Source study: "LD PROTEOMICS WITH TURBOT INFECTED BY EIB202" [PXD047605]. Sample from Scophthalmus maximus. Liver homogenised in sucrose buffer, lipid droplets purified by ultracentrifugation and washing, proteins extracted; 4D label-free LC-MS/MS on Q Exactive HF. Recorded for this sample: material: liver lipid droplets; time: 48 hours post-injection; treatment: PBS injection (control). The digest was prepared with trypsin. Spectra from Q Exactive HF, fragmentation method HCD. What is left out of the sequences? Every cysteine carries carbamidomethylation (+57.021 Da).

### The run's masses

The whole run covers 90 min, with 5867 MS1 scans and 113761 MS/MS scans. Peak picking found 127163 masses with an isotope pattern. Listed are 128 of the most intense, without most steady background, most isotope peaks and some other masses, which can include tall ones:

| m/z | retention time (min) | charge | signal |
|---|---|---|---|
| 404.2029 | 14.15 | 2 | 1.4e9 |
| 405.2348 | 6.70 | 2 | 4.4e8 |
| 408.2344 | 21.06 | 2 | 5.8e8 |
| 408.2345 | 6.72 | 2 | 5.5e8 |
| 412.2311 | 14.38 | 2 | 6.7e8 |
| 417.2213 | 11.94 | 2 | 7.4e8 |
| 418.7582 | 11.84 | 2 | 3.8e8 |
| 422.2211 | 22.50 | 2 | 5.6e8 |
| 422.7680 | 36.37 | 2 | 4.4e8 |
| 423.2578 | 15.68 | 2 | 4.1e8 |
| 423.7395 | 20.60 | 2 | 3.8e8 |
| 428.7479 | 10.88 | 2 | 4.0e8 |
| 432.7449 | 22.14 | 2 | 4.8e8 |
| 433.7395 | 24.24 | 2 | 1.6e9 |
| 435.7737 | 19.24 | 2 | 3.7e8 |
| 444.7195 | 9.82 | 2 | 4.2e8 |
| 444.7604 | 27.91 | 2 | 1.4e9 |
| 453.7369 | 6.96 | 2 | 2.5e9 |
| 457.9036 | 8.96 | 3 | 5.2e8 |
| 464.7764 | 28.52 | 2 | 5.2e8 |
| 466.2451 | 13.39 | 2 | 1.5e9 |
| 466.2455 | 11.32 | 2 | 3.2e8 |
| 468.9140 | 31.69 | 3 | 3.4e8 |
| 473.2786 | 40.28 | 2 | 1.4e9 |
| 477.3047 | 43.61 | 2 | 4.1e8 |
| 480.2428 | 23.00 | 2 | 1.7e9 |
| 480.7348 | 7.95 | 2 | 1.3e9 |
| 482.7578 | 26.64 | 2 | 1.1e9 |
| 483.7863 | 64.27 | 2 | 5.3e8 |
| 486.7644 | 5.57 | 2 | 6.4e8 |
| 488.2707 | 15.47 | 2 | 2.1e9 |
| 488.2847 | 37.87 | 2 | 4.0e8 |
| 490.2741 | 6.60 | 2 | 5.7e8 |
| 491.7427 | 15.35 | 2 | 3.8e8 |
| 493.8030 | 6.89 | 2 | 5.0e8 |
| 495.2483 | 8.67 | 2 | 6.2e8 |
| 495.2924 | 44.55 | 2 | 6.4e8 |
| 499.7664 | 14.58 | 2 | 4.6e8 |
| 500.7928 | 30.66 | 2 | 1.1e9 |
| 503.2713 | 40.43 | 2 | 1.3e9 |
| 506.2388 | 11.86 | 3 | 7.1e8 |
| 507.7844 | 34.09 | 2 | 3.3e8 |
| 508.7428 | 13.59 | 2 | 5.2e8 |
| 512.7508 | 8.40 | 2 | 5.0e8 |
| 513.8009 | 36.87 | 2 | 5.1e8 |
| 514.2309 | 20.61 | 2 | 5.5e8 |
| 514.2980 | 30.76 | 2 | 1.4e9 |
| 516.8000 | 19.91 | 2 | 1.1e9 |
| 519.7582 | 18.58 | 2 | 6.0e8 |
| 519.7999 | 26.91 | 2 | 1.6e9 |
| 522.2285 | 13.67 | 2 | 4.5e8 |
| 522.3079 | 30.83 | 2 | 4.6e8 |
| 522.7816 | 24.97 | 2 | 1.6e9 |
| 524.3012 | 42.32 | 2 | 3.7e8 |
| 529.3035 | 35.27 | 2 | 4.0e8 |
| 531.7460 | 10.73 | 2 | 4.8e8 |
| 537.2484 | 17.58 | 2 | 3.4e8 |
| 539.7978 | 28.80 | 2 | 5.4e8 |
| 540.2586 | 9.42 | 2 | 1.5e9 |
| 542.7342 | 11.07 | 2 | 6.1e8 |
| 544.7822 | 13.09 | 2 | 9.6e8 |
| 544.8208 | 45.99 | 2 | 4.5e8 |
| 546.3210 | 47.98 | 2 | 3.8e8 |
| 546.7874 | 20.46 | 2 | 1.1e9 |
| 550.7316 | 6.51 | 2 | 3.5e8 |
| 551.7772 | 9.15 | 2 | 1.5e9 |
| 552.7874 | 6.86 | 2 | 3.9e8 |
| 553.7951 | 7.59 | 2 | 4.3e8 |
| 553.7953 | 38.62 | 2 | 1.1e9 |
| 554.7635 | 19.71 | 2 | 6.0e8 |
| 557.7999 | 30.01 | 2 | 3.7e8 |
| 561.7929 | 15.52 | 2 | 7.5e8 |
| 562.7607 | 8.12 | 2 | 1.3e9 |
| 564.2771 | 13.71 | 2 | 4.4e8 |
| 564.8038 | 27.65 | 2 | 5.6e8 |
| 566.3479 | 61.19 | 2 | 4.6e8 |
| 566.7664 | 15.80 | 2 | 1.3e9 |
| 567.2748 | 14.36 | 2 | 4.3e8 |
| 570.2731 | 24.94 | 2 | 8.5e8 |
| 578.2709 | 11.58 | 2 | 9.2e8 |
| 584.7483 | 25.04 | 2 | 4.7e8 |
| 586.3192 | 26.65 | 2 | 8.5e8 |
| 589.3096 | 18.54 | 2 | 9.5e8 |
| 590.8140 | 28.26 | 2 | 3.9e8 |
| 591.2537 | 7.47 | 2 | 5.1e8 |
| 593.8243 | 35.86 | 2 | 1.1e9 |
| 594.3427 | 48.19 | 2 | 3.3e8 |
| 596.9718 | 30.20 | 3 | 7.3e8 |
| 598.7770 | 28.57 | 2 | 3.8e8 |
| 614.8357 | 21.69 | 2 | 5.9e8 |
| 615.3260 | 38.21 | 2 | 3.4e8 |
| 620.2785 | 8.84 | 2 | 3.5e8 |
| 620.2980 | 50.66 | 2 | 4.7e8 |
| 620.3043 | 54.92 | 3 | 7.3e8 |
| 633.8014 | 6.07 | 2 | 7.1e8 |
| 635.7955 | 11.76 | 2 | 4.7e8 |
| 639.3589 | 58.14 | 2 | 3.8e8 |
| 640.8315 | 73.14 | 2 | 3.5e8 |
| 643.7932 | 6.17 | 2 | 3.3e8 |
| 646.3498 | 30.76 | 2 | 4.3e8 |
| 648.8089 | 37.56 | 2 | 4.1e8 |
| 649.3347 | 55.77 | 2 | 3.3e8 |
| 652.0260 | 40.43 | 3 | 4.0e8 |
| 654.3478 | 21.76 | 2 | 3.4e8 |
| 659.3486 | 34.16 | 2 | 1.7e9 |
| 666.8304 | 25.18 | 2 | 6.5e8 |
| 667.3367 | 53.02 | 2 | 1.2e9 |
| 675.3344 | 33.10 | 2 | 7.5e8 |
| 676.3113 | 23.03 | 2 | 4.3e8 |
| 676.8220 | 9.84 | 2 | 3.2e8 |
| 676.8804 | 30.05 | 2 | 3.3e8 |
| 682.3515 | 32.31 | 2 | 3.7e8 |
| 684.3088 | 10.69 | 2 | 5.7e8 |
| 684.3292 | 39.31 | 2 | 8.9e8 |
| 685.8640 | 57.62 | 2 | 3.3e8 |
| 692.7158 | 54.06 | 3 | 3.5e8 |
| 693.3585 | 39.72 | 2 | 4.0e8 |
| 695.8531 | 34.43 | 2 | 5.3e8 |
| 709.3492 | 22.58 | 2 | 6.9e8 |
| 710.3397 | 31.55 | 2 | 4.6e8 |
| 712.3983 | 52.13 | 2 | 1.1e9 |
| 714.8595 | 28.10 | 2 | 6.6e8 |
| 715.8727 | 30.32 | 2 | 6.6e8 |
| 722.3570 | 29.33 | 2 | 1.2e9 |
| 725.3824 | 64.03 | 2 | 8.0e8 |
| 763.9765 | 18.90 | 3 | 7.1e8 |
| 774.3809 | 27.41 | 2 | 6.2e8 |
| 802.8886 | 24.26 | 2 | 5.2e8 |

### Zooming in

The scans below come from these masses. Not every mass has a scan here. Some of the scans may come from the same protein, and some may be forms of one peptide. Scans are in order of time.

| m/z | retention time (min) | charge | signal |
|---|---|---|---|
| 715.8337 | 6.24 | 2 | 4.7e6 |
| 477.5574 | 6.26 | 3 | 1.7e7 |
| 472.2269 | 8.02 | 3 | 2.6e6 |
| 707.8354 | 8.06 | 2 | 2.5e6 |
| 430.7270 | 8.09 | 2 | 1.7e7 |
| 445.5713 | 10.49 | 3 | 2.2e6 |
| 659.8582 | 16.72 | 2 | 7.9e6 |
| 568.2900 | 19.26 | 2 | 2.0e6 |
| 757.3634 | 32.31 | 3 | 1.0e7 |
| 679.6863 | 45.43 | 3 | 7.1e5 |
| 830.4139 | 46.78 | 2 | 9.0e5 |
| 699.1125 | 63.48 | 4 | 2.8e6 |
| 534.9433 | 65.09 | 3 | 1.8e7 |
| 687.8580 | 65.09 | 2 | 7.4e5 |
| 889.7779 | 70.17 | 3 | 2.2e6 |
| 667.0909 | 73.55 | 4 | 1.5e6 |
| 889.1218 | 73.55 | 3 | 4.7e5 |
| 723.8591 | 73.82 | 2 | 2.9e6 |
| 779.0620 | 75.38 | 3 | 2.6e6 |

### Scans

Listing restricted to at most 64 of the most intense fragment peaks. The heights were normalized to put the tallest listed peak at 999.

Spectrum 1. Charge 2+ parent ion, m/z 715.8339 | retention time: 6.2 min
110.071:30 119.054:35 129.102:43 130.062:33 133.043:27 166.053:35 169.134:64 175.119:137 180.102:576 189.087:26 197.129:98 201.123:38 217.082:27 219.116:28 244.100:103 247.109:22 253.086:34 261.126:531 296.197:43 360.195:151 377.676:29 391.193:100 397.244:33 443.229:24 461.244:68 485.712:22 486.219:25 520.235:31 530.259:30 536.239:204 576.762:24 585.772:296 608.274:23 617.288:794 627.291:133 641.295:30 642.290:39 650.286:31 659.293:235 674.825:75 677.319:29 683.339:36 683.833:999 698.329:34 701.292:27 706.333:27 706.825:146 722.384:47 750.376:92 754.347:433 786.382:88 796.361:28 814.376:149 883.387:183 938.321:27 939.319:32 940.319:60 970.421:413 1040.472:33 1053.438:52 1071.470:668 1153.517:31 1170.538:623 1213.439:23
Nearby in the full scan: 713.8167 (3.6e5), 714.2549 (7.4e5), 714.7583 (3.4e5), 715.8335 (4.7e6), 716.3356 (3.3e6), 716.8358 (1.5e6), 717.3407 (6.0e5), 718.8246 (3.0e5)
Fragment matches: 175.119 y1+ +R, 391.193 y3+ +SE, 520.235 y4+ +E, 617.288 y5+ +P, 754.347 y6+ +H, 377.676 y6++, 883.387 y7+ +E, 970.421 y8+ +S, 485.712 y8++, 1071.470 y9+ +T, 536.239 y9++, 1170.538 y10+ +V, 585.772 y10++, 659.293 y11++ +M(+15.99), 261.126 b2+ +LM(+15.99), 360.195 b3+ +V, 461.244 b4+ +T, 677.319 b6+ +SE, 814.376 b7+ +H, 1040.472 b9+ +PE, 1153.517 y10-NH3+, 576.762 y10-H2O++, 627.291 y11-CH4SO++, 650.286 y11-H2O++, 197.129 b2-CH4SO+, 296.197 b3-CH4SO+, 397.244 b4-CH4SO+, 443.229 b4-H2O+, 530.259 b5-H2O+, 750.376 b7-CH4SO+, 796.361 b7-H2O+, 786.382 a7+, 683.833 parent-CH4SO++, 706.825 parent-H2O++, 189.087 internal TS, 201.123 internal VT, 217.082 internal SE, 219.116 internal M(+15.99)V-CO, 247.109 internal M(+15.99)V, 110.071 Imm-H
Match: LM(+15.99)VTSEHPESER
Confidence: 99%
From: Spectrin beta chain (F2P81_008765, A0A6A4T577)

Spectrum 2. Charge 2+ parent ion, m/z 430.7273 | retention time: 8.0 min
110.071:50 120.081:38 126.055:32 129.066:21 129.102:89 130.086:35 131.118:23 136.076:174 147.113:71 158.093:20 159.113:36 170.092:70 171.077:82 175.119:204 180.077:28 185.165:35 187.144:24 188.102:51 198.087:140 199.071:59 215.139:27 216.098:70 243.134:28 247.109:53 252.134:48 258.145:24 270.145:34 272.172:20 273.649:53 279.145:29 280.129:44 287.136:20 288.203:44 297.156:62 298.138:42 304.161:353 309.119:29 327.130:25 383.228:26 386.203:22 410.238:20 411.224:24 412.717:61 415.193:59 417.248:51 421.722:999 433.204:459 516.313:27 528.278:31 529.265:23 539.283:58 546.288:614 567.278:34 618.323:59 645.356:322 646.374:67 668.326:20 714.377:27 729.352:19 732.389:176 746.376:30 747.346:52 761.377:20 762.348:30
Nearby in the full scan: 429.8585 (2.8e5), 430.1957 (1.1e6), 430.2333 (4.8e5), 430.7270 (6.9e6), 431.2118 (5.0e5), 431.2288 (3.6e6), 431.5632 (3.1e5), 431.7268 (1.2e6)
Fragment matches: 175.119 y1+ +R, 304.161 y2+ +E, 433.204 y3+ +E, 546.288 y4+ +L, 273.649 y4++, 645.356 y5+ +V, 732.389 y6+ +S, 216.098 b2+ +QS, 158.093 y1-NH3+, 287.136 y2-NH3+, 415.193 y3-H2O+, 528.278 y4-H2O+, 529.265 y4-NH3+, 714.377 y6-H2O+, 198.087 b2-H2O+, 199.071 b2-NH3+, 297.156 b3-H2O+, 298.138 b3-NH3+, 410.238 b4-H2O+, 411.224 b4-NH3+, 539.283 b5-H2O+, 668.326 b6-H2O+, 188.102 a2+, 421.722 parent-H2O++, 215.139 internal LE-CO, 243.134 internal LE
Match: QSVLEER
Confidence: 99%
From: Spectrin beta chain (F2P81_008765, A0A6A4T577)

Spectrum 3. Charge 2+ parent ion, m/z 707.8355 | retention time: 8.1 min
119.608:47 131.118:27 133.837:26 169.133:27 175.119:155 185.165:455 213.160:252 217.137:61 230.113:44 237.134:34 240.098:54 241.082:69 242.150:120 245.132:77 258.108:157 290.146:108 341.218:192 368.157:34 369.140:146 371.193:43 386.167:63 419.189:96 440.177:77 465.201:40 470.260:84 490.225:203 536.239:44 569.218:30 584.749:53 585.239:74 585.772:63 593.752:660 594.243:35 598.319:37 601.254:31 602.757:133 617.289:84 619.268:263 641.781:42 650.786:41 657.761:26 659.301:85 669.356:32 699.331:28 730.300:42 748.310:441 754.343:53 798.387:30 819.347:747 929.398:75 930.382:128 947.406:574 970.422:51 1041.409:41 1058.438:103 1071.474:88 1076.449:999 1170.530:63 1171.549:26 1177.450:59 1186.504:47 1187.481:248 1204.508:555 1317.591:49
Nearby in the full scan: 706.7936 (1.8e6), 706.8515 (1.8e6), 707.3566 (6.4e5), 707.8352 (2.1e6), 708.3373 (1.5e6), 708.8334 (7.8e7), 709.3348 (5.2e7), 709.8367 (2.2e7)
Compared with scan 1, the neutral mass is about 16.00 Da lighter. Recurring here: scan 1's y1+, y5+, y6+, y8+, y9+, y9++, y10+ and y10++. Shifted by that mass: that scan's b2+ to 245.132, b7+ to 798.387.
Fragment matches: 175.119 y1+ +R, 617.289 y5+, 754.343 y6+ +H, 970.422 y8+ +SE, 1071.474 y9+ +T, 536.239 y9++, 1170.530 y10+ +V, 585.772 y10++, 245.132 b2+ +LM, 798.387 b7+, 217.137 a2+
Match: LMVTSEHPESER
Confidence: 90%
From: Spectrin beta chain (F2P81_008765, A0A6A4T577)
Looks chimeric with: VLQEQAEEAEDR [z=2] - 213.160 b2+, 290.146 y2+, 341.218 b3+, 419.189 y3+, 470.260 b4+, 490.225 y4+, 598.319 b5+, 619.268 y5+, 669.356 b6+, 748.310 y6+, 819.347 y7+, 947.406 y8+, 1076.449 y9+, 1204.508 y10+, 1317.591 y11+

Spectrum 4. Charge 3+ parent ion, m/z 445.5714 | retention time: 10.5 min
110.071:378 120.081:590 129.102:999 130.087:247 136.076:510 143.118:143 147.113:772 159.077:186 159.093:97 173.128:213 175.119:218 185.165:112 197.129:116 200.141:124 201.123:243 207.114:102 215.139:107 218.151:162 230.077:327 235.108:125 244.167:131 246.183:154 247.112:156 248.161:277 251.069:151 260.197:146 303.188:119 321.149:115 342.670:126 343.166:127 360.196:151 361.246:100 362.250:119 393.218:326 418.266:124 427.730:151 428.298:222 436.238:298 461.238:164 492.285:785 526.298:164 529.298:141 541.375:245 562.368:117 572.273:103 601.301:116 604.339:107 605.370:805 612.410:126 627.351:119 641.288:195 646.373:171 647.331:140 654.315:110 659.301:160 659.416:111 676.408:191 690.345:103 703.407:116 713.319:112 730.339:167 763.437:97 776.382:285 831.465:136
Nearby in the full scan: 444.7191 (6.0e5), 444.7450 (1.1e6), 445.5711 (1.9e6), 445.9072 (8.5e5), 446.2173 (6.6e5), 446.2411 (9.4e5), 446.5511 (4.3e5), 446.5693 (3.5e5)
Fragment matches: 147.113 y1+ +K, 246.183 y2+ +V, 393.218 y3+ +M(+15.99), 492.285 y4+ +V, 605.370 y5+ +L, 303.188 y5++, 676.408 y6+ +A, 763.437 y7+ +S, 200.141 b2+ +AK, 572.273 b5+ +DEQ, 659.301 b6+ +S, 730.339 b7+ +A, 129.102 y1-H2O+, 130.087 y1-NH3+, 541.375 y5-CH4SO+, 612.410 y6-CH4SO+, 641.288 b6-H2O+, 321.149 b6-H2O++, 713.319 b7-NH3+, 360.196 internal LVM(+15.99)
Match: AKDEQSALVM(+15.99)VK
Confidence: 99%
From: Spectrin beta chain (F2P81_008765, A0A6A4T577)

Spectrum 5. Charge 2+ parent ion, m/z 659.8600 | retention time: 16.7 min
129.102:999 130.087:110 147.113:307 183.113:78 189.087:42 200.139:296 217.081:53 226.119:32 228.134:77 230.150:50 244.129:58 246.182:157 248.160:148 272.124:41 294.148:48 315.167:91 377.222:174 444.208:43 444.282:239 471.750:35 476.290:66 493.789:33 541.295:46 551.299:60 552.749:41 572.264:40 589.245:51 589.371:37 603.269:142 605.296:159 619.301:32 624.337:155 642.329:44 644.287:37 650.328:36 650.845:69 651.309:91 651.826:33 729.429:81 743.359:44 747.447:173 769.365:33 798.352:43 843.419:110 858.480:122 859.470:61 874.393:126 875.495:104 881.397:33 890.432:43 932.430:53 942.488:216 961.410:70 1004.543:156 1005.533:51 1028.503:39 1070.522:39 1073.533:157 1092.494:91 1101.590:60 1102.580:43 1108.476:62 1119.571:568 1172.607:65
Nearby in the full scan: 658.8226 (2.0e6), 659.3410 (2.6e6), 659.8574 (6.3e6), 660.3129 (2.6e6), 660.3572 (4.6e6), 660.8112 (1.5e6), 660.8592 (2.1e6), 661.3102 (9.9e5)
Compared with scan 4, this peptide measures about 15.99 Da lighter. The peaks in common include that scan's b2+, b5+, y1+ and y2+. Moved by the same mass: scan 4's y3+ to 377.222, y4+ to 476.290, y5+ to 589.371, y7+ to 747.447.
Fragment matches: 147.113 y1+ +K, 246.182 y2+ +V, 377.222 y3+ +M, 476.290 y4+ +V, 589.371 y5+ +L, 747.447 y7+ +SA, 875.495 y8+ +Q, 1004.543 y9+ +E, 1119.571 y10+ +D, 624.337 y11++ +K, 200.139 b2+ +AK, 315.167 b3+ +D, 444.208 b4+ +E, 572.264 b5+ +Q, 843.419 b8+ +SAL, 942.488 b9+ +V, 471.750 b9++, 1073.533 b10+ +M, 1172.607 b11+ +V, 129.102 y1-H2O+, 130.087 y1-NH3+, 729.429 y7-H2O+, 858.480 y8-NH3+, 183.113 b2-NH3+, 650.845 parent-H2O++, 244.129 internal KD
Match: AKDEQSALVMVK
Confidence: 90%
From: Spectrin beta chain (F2P81_008765, A0A6A4T577)
Looks chimeric with: SEDKEWVPVTK [z=2] - 217.081 b2+, 248.160 y2+, 444.282 y4+, 589.245 b5+, 874.393 b7+, 1070.522 b9+, 1101.590 y9+

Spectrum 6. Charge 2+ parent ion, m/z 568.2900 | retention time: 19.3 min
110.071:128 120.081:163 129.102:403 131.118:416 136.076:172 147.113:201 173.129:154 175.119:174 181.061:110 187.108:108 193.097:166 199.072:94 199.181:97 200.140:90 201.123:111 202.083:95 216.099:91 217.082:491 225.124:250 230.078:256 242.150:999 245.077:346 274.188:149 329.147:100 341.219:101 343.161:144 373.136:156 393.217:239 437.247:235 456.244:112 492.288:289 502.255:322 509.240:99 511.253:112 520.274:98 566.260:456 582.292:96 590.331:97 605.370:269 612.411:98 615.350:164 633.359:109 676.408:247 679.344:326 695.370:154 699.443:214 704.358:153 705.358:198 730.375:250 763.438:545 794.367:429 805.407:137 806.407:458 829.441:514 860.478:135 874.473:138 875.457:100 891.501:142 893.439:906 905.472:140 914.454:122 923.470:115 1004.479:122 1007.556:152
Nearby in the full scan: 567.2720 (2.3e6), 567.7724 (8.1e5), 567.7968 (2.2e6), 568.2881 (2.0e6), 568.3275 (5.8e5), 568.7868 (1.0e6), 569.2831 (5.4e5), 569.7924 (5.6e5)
Against scan 4, this peptide measures about 199.13 Da lighter. The peaks in common include that scan's y1+, y3+, y4+, y5+, y6+ and y7+. Shifted by that mass: scan 4's b5+ to 373.136 (b3+ here).
Fragment matches: 147.113 y1+ +K, 393.217 y3+ +M(+15.99)V, 492.288 y4+ +V, 605.370 y5+ +L, 676.408 y6+ +A, 763.438 y7+ +S, 891.501 y8+ +Q, 245.077 b2+ +DE, 373.136 b3+ +Q, 129.102 y1-H2O+, 612.411 y6-CH4SO+, 699.443 y7-CH4SO+, 874.473 y8-NH3+, 437.247 y8-H2O++, 502.255 y9-NH3++, 217.082 a2+
Match: DEQSALVM(+15.99)VK
Confidence: 99%
From: Spectrin beta chain (F2P81_008765, A0A6A4T577)

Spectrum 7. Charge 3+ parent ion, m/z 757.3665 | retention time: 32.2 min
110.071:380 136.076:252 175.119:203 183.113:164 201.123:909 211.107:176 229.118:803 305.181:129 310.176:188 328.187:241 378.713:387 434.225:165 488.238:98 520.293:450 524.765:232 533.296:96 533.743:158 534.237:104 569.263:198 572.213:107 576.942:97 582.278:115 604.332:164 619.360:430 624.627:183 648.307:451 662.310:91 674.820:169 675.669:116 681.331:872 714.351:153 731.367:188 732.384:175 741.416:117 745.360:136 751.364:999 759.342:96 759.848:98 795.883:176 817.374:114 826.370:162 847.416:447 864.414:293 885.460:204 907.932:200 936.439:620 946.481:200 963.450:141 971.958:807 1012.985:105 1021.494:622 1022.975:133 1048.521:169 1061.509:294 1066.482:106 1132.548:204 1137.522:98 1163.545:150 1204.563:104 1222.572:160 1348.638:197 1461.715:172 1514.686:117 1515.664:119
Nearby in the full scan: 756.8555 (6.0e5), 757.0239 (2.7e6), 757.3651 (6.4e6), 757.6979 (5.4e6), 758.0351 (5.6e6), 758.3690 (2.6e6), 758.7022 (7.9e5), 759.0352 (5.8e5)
Fragment matches: 175.119 y1+ +R, 520.293 y4+ +TML, 619.360 y5+ +V, 378.713 y6++ +H, 885.460 y7+ +E, 1048.521 y8+ +Y, 524.765 y8++, 1163.545 y9+ +D, 582.278 y9++, 1348.638 y11+ +GQ, 674.820 y11++, 1461.715 y12+ +L, 731.367 y12++, 795.883 y13++ +E, 864.414 y14++ +H, 907.932 y15++ +S, 936.439 y16++ +G, 971.958 y17++ +A, 648.307 y17+++, 1021.494 y18++ +V, 681.331 y18+++, 714.351 y19+++ +V, 229.118 b2+ +EV, 328.187 b3+ +V, 1222.572 b12+, 1514.686 b14+ +YE, 826.370 b15++ +H, 434.225 y7-H2O++, 963.450 y17-NH3++, 1012.985 y18-NH3++, 211.107 b2-H2O+, 310.176 b3-H2O+, 1204.563 b12-H2O+, 817.374 b15-H2O++, 201.123 a2+, 751.364 parent-H2O+++, 110.071 Imm-H, 136.076 Imm-Y
Match: EVVAGSHELGQDYEHVTMLR
Confidence: 99%
From: Spectrin beta chain (F2P81_008765, A0A6A4T577)

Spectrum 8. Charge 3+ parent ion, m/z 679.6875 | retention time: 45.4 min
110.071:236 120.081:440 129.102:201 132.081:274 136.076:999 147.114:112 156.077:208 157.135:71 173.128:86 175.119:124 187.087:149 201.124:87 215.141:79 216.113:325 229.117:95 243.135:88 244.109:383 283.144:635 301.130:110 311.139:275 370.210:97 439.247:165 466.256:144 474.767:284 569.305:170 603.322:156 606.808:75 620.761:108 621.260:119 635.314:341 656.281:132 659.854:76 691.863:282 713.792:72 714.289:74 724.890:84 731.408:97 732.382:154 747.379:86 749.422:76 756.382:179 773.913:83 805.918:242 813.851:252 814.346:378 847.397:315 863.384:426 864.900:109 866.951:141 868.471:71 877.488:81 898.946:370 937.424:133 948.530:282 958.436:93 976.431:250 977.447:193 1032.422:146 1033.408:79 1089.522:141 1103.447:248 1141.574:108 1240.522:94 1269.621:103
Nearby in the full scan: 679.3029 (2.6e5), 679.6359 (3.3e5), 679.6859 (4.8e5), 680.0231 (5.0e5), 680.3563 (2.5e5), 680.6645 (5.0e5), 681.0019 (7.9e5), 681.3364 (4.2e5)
Fragment matches: 156.077 y1+ +H, 370.210 y3+ +TI, 569.305 y5+ +AQ, 847.397 y7+ +DY, 976.431 y8+ +E, 1089.522 y9+ +L, 749.422 b6+, 877.488 b7+ +Q, 439.247 b7++, 948.530 b8+ +A, 474.767 b8++, 958.436 y8-H2O+, 466.256 b8-NH3++, 110.071 Imm-H, 136.076 Imm-Y
Match: KHQILEQALEDYAQTIH
Confidence: 99%
From: Spectrin beta chain (F2P81_008765, A0A6A4T577)

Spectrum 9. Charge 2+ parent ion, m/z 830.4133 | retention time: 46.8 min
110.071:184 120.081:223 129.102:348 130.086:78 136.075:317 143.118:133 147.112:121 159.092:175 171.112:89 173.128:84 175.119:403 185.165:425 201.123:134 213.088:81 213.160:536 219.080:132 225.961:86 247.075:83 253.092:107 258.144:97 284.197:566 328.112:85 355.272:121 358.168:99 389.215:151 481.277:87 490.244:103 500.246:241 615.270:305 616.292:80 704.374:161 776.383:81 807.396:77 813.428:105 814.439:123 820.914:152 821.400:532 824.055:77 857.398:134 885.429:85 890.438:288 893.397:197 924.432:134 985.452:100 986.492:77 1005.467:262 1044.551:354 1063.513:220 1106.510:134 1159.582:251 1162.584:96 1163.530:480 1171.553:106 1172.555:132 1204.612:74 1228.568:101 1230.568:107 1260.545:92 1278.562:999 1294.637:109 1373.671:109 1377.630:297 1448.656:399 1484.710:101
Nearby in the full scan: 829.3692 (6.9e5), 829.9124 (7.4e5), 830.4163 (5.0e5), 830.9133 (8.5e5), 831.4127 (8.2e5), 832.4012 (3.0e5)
Fragment matches: 175.119 y1+ +R, 1044.551 y8+, 1159.582 y9+ +D, 1373.671 y11+ +VD, 500.246 b4+, 615.270 b5+ +D, 857.398 b7+ +LE, 985.452 b8+ +Q, 1171.553 b9+ +W, 1484.710 b12+ +IAE, 358.168 y3-NH3+, 820.914 parent-H2O++, 821.400 parent-NH3++, 159.092 Imm-W, 1172.555 b9+ 13C
Match: REVDDLEQWIAER isolated at M+1
Confidence: 99%
From: Spectrin beta chain (F2P81_008765, A0A6A4T577)

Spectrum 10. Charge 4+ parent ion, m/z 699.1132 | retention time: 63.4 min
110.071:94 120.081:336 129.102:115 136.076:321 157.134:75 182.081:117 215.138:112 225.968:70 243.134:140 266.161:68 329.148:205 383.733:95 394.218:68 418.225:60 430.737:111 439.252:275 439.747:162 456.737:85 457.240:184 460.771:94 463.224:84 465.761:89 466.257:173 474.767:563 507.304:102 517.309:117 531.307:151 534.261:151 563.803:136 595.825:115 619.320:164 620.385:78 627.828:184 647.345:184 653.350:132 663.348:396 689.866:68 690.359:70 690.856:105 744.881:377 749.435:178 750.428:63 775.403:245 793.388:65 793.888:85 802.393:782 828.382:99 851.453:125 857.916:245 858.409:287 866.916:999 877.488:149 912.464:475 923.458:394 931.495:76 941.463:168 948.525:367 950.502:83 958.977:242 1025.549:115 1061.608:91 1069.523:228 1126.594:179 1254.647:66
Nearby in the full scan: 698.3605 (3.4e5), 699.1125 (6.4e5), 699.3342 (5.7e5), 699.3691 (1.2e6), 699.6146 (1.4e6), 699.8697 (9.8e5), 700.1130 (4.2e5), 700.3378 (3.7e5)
Compared with scan 8, this peptide measures about 756.38 Da heavier. Recurring here: scan 8's b6+, b7+, b7++, b8+ and b8++. Shifted by that mass: that scan's y1+ to 912.464 (y8+ here), y3+ to 1126.594 (y10+ here).
Fragment matches: 463.224 y4+, 534.261 y5+ +A, 647.345 y6+ +L, 775.403 y7+ +Q, 912.464 y8+ +H, 456.737 y8++, 1025.549 y9+ +I, 1126.594 y10+ +T, 563.803 y10++, 1254.647 y11+ +Q, 627.828 y11++, 663.348 y12++ +A, 744.881 y13++ +Y, 802.393 y14++ +D, 866.916 y15++ +E, 923.458 y16++ +L, 958.977 y17++ +A, 266.161 b2+ +KH, 394.218 b3+ +Q, 507.304 b4+ +I, 620.385 b5+ +L, 749.435 b6+ +E, 877.488 b7+ +Q, 439.252 b7++, 948.525 b8+ +A, 474.767 b8++, 1061.608 b9+ +L, 531.307 b9++, 595.825 b10++ +E, 653.350 b11++ +D, 619.320 y11-NH3++, 793.388 y14-H2O++, 793.888 y14-NH3++, 857.916 y15-H2O++, 858.409 y15-NH3++, 430.737 b7-NH3++, 931.495 b8-NH3+, 465.761 b8-H2O++, 466.257 b8-NH3++, 215.138 internal TI, 243.134 internal LE, 329.148 internal EQA, 110.071 Imm-H, 136.076 Imm-Y
Match: KHQILEQALEDYAQTIHQLANSSR
Confidence: 99%
From: Spectrin beta chain (F2P81_008765, A0A6A4T577)

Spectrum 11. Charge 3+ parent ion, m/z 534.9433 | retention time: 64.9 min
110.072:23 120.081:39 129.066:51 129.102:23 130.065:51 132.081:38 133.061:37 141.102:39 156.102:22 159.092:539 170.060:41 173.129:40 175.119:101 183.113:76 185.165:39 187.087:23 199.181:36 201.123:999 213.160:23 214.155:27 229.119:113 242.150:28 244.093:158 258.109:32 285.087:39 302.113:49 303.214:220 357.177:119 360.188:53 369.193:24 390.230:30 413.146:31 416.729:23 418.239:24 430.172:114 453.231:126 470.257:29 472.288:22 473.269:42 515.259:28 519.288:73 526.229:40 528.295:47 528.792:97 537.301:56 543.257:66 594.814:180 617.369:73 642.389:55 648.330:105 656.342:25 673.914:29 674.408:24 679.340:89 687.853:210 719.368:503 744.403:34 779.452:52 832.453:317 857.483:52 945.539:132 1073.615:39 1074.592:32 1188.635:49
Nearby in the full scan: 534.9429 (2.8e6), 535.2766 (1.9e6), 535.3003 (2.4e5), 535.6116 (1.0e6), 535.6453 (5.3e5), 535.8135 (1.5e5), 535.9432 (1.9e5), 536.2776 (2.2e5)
Fragment matches: 175.119 y1+ +R, 303.214 y2+ +K, 418.239 y3+ +D, 519.288 y4+ +T, 648.330 y5+ +E, 719.368 y6+ +A, 360.188 y6++, 832.453 y7+ +I, 416.729 y7++, 945.539 y8+ +L, 473.269 y8++, 537.301 y9++ +Q, 594.814 y10++ +D, 687.853 y11++ +W, 744.403 y12++ +L, 229.119 b2+ +DL, 528.295 y9-H2O++, 528.792 y9-NH3++, 679.340 y11-NH3++, 201.123 a2+, 214.155 internal QL-CO, 242.150 internal QL, 244.093 internal DQ, 302.113 internal WD, 357.177 internal DQL, 430.172 internal WDQ, 470.257 internal DQLI, 543.257 internal LWDQ, 159.092 Imm-W
Match: DLWDQLIAETDKR
Confidence: 99%
From: Spectrin beta chain (F2P81_008765, A0A6A4T577)
Looks chimeric with: GAEILEVLHGLPTVR [z=3] - 129.066 b2+, 258.109 b3+, 472.288 y4+, 642.389 y6+, 779.452 y7+

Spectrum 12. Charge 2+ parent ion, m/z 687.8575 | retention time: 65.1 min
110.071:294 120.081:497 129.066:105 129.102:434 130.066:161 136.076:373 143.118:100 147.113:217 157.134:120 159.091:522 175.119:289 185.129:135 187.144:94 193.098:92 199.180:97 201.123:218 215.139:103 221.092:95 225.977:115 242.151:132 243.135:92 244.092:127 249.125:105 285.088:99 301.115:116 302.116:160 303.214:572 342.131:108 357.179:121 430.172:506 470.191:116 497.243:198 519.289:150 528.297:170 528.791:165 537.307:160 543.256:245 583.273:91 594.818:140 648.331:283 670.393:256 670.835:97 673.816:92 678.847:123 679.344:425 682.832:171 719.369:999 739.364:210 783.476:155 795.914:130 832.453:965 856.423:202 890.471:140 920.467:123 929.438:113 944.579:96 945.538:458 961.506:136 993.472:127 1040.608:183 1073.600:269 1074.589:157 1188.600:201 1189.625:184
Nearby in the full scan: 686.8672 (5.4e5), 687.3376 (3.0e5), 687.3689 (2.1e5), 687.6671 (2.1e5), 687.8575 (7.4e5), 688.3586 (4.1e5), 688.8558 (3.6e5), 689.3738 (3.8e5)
Against scan 11, the neutral mass is about 228.11 Da lighter. The two peak together, so the shorter may have broken off the longer in the ion source. The peaks in common include that scan's y2+, y4+, y5+, y6+, y7+, y8+, y9++ and y10++.
Fragment matches: 175.119 y1+ +R, 303.214 y2+ +K, 519.289 y4+ +TD, 648.331 y5+ +E, 719.369 y6+ +A, 832.453 y7+ +I, 945.538 y8+ +L, 1073.600 y9+ +Q, 537.307 y9++, 594.818 y10++ +D, 302.116 b2+ +WD, 430.172 b3+ +Q, 543.256 b4+ +L, 856.423 b7+ +IAE, 528.297 y9-H2O++, 528.791 y9-NH3++, 678.847 parent-H2O++, 679.344 parent-NH3++, 157.134 internal IA-CO, 185.129 internal IA, 242.151 internal QL, 244.092 internal DQ, 357.179 internal DQL, 159.091 Imm-W
Match: WDQLIAETDKR
Confidence: 99%
From: Spectrin beta chain (F2P81_008765, A0A6A4T577)

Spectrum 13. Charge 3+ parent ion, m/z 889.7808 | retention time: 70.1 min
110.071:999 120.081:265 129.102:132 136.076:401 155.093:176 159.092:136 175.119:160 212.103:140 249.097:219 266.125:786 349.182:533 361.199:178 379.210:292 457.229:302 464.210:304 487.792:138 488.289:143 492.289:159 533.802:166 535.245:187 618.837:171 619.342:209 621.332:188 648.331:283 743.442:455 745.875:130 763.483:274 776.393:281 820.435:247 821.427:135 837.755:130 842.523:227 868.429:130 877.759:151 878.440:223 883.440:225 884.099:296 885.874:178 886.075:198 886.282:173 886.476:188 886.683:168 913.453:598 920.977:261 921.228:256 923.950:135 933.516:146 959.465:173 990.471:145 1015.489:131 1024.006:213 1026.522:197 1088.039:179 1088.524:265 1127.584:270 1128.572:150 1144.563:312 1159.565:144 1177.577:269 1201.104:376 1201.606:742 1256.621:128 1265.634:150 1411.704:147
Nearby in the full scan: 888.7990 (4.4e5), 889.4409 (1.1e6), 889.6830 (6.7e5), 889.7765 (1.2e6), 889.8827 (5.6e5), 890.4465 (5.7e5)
Fragment matches: 175.119 y1+ +R, 349.182 y3+ +SS, 464.210 y4+ +N(+0.98), 535.245 y5+ +A, 648.331 y6+ +L, 776.393 y7+ +Q, 913.453 y8+ +H, 457.229 y8++, 1026.522 y9+ +I, 1127.584 y10+ +T, 923.950 y16++, 959.465 y17++ +A, 1088.039 y19++ +EQ, 1144.563 y20++ +L, 1201.104 y21++ +I, 266.125 b2+ +HQ, 379.210 b3+ +I, 492.289 b4+ +L, 621.332 b5+ +E, 820.435 b7+ +QA, 933.516 b8+ +L, 1177.577 b10+ +ED, 1411.704 b12+ +YA, 1159.565 b20++, 1256.621 y22-NH3++, 249.097 b2-NH3+, 361.199 b3-H2O+, 868.429 b15-H2O++, 883.440 parent-H2O+++, 110.071 Imm-H, 136.076 Imm-Y, 1201.606 y21++ 13C
Match: HQILEQALEDYAQTIHQLAN(+0.98)SSR isolated at M+1
Confidence: 85%
From: Spectrin beta chain (F2P81_008765, A0A6A4T577)

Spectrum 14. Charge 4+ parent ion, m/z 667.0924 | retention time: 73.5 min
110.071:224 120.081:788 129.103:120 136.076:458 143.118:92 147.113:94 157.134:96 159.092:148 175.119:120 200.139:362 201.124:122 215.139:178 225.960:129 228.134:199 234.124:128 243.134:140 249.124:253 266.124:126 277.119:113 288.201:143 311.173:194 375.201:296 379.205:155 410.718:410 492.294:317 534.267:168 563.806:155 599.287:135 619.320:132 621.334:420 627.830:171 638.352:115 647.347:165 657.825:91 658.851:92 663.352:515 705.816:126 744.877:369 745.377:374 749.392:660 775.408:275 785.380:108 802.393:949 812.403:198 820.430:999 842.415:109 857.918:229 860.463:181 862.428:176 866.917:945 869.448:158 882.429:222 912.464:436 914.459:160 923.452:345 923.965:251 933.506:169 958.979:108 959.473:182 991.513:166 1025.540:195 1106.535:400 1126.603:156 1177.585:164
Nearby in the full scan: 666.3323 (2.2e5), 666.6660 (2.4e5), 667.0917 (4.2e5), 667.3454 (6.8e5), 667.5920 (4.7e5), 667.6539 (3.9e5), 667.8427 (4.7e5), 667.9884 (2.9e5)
Relative to scan 10, the neutral mass is about 128.08 Da lighter. The peaks in common include that scan's y10++, y11++, y12++, y13++, y14++, y15++, y16++ and y17++. Shifted by that mass, divided by the ion's charge: that scan's b5+ to 492.294 (b4+ here), b7+ to 749.392 (b6+ here), b7++ to 375.201 (b6++ here), b8+ to 820.430 (b7+ here), b8++ to 410.718 (b7++ here).
Fragment matches: 175.119 y1+ +R, 534.267 y5+, 647.347 y6+ +L, 775.408 y7+ +Q, 912.464 y8+ +H, 1025.540 y9+ +I, 1126.603 y10+ +T, 563.806 y10++, 627.830 y11++ +Q, 663.352 y12++ +A, 744.877 y13++ +Y, 802.393 y14++ +D, 866.917 y15++ +E, 923.452 y16++ +L, 958.979 y17++ +A, 266.124 b2+ +HQ, 379.205 b3+ +I, 492.294 b4+ +L, 621.334 b5+ +E, 311.173 b5++, 749.392 b6+ +Q, 375.201 b6++, 820.430 b7+ +A, 410.718 b7++, 933.506 b8+ +L, 1177.585 b10+ +ED, 619.320 y11-NH3++, 857.918 y15-H2O++, 914.459 y16-H2O++, 215.139 internal TI, 243.134 internal LE, 110.071 Imm-H, 136.076 Imm-Y, 745.377 y13++ 13C, 959.473 y17++ 13C
Match: HQILEQALEDYAQTIHQLANSSR
Confidence: 99%
From: Spectrin beta chain (F2P81_008765, A0A6A4T577)

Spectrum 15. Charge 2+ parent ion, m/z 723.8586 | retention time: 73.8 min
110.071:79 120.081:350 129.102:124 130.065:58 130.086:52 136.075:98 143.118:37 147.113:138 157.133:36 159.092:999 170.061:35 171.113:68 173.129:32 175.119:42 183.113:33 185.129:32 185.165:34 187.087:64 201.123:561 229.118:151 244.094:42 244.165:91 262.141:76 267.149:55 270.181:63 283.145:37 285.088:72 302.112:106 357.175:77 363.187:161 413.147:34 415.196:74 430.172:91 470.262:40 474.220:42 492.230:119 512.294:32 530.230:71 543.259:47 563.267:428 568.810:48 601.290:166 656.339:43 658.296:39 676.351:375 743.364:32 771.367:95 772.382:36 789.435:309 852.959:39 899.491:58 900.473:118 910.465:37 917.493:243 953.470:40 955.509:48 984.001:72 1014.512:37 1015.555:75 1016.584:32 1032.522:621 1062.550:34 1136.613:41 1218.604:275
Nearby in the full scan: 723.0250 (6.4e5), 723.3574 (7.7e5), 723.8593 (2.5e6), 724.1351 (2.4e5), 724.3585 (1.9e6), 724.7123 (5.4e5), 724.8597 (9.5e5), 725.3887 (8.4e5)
Against scan 11, this peptide measures about 156.11 Da lighter. The peaks in common include scan 11's b2+. Moved by the same mass: scan 11's y2+ to 147.113 (y1+ here), y3+ to 262.141 (y2+ here), y4+ to 363.187 (y3+ here), y5+ to 492.230 (y4+ here), y6+ to 563.267 (y5+ here).
Fragment matches: 147.113 y1+ +K, 262.141 y2+ +D, 363.187 y3+ +T, 492.230 y4+ +E, 563.267 y5+ +A, 676.351 y6+ +I, 789.435 y7+ +L, 917.493 y8+ +Q, 1032.522 y9+ +D, 1218.604 y10+ +W, 229.118 b2+ +DL, 415.196 b3+ +W, 530.230 b4+ +D, 771.367 b6+ +QL, 129.102 y1-H2O+, 130.086 y1-NH3+, 474.220 y4-H2O+, 899.491 y8-H2O+, 900.473 y8-NH3+, 1014.512 y9-H2O+, 601.290 y10-NH3++, 201.123 a2+, 157.133 internal IA-CO, 185.129 internal IA, 244.094 internal DQ, 302.112 internal WD, 357.175 internal DQL, 430.172 internal WDQ, 470.262 internal DQLI, 543.259 internal LWDQ, 159.092 Imm-W
Match: DLWDQLIAETDK
Confidence: 99%
From: Spectrin beta chain (F2P81_008765, A0A6A4T577)

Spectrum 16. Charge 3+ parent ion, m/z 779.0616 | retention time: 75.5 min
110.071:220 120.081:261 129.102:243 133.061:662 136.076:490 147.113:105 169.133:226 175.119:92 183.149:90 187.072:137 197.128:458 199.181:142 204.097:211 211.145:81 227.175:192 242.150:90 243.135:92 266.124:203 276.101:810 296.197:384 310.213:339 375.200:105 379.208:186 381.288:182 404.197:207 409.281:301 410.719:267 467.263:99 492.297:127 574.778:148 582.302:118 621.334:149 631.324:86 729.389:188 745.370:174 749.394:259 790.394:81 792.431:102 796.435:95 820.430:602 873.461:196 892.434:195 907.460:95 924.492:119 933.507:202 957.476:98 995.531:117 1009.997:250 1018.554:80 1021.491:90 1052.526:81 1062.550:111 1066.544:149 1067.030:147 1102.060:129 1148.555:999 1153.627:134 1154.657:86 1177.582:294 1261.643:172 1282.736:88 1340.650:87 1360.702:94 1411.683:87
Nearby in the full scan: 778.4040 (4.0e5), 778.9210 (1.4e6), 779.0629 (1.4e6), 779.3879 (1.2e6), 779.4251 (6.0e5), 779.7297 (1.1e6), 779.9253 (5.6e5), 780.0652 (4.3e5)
Against scan 14, this peptide measures about 330.18 Da lighter. Recurring here: that scan's b4+, b5+, b6+, b6++, b7+, b7++, b8+ and b10+. Shifted by that mass: that scan's y10+ to 796.435 (y7+ here).
Fragment matches: 133.061 y1+ +N, 204.097 y2+ +A, 582.302 y5+ +HQL, 796.435 y7+ +TI, 924.492 y8+ +Q, 995.531 y9+ +A, 266.124 b2+ +HQ, 379.208 b3+ +I, 492.297 b4+ +L, 621.334 b5+ +E, 749.394 b6+ +Q, 375.200 b6++, 820.430 b7+ +A, 410.719 b7++, 933.507 b8+ +L, 467.263 b8++, 1062.550 b9+ +E, 1177.582 b10+ +D, 1340.650 b11+ +Y, 1411.683 b12+ +A, 1009.997 b17++, 1066.544 b18++ +L, 1102.060 b19++ +A, 187.072 y2-NH3+, 907.460 y8-NH3+, 792.431 a7+, 199.181 internal IL-CO, 227.175 internal IL, 242.150 internal QI, 243.135 internal LE, 110.071 Imm-H, 136.076 Imm-Y
Match: HQILEQALEDYAQTIHQLAN
Confidence: 99%
From: Spectrin beta chain (F2P81_008765, A0A6A4T577)

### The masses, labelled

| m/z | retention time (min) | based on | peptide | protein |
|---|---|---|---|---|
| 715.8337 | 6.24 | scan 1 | LM(+15.99)VTSEHPESER | Spectrin beta chain (A0A6A4T577) |
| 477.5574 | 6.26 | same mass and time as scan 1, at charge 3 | LM(+15.99)VTSEHPESER | Spectrin beta chain (A0A6A4T577) |
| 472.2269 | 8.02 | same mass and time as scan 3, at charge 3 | LMVTSEHPESER | Spectrin beta chain (A0A6A4T577) |
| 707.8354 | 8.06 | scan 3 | LMVTSEHPESER | Spectrin beta chain (A0A6A4T577) |
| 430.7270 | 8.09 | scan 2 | QSVLEER | Spectrin beta chain (A0A6A4T577) |
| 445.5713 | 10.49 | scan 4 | AKDEQSALVM(+15.99)VK | Spectrin beta chain (A0A6A4T577) |
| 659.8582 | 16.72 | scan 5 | AKDEQSALVMVK | Spectrin beta chain (A0A6A4T577) |
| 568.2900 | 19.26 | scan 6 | DEQSALVM(+15.99)VK | Spectrin beta chain (A0A6A4T577) |
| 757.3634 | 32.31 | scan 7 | EVVAGSHELGQDYEHVTMLR | Spectrin beta chain (A0A6A4T577) |
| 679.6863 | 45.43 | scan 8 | KHQILEQALEDYAQTIH | Spectrin beta chain (A0A6A4T577) |
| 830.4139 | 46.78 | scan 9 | REVDDLEQWIAER isolated at M+1 | Spectrin beta chain (A0A6A4T577) |
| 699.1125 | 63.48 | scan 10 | KHQILEQALEDYAQTIHQLANSSR | Spectrin beta chain (A0A6A4T577) |
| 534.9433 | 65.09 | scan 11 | DLWDQLIAETDKR | Spectrin beta chain (A0A6A4T577) |
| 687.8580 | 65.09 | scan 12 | WDQLIAETDKR | Spectrin beta chain (A0A6A4T577) |
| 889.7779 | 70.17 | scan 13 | HQILEQALEDYAQTIHQLAN(+0.98)SSR isolated at M+1 | Spectrin beta chain (A0A6A4T577) |
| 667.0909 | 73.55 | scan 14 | HQILEQALEDYAQTIHQLANSSR | Spectrin beta chain (A0A6A4T577) |
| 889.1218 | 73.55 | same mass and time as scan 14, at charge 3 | HQILEQALEDYAQTIHQLANSSR | Spectrin beta chain (A0A6A4T577) |
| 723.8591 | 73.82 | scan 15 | DLWDQLIAETDK | Spectrin beta chain (A0A6A4T577) |
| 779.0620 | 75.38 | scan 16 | HQILEQALEDYAQTIHQLAN | Spectrin beta chain (A0A6A4T577) |

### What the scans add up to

- Scans 1, 2, 3, 4, 5, 6, 7, 8, 9, 10, 11, 12, 13, 14, 15 and 16: 13 peptides of Spectrin beta chain (F2P81_008765, A0A6A4T577). These scans cover residues 1620-1626, 1632-1644, 1681-1728 and 1765-1797 of its 2411 residues.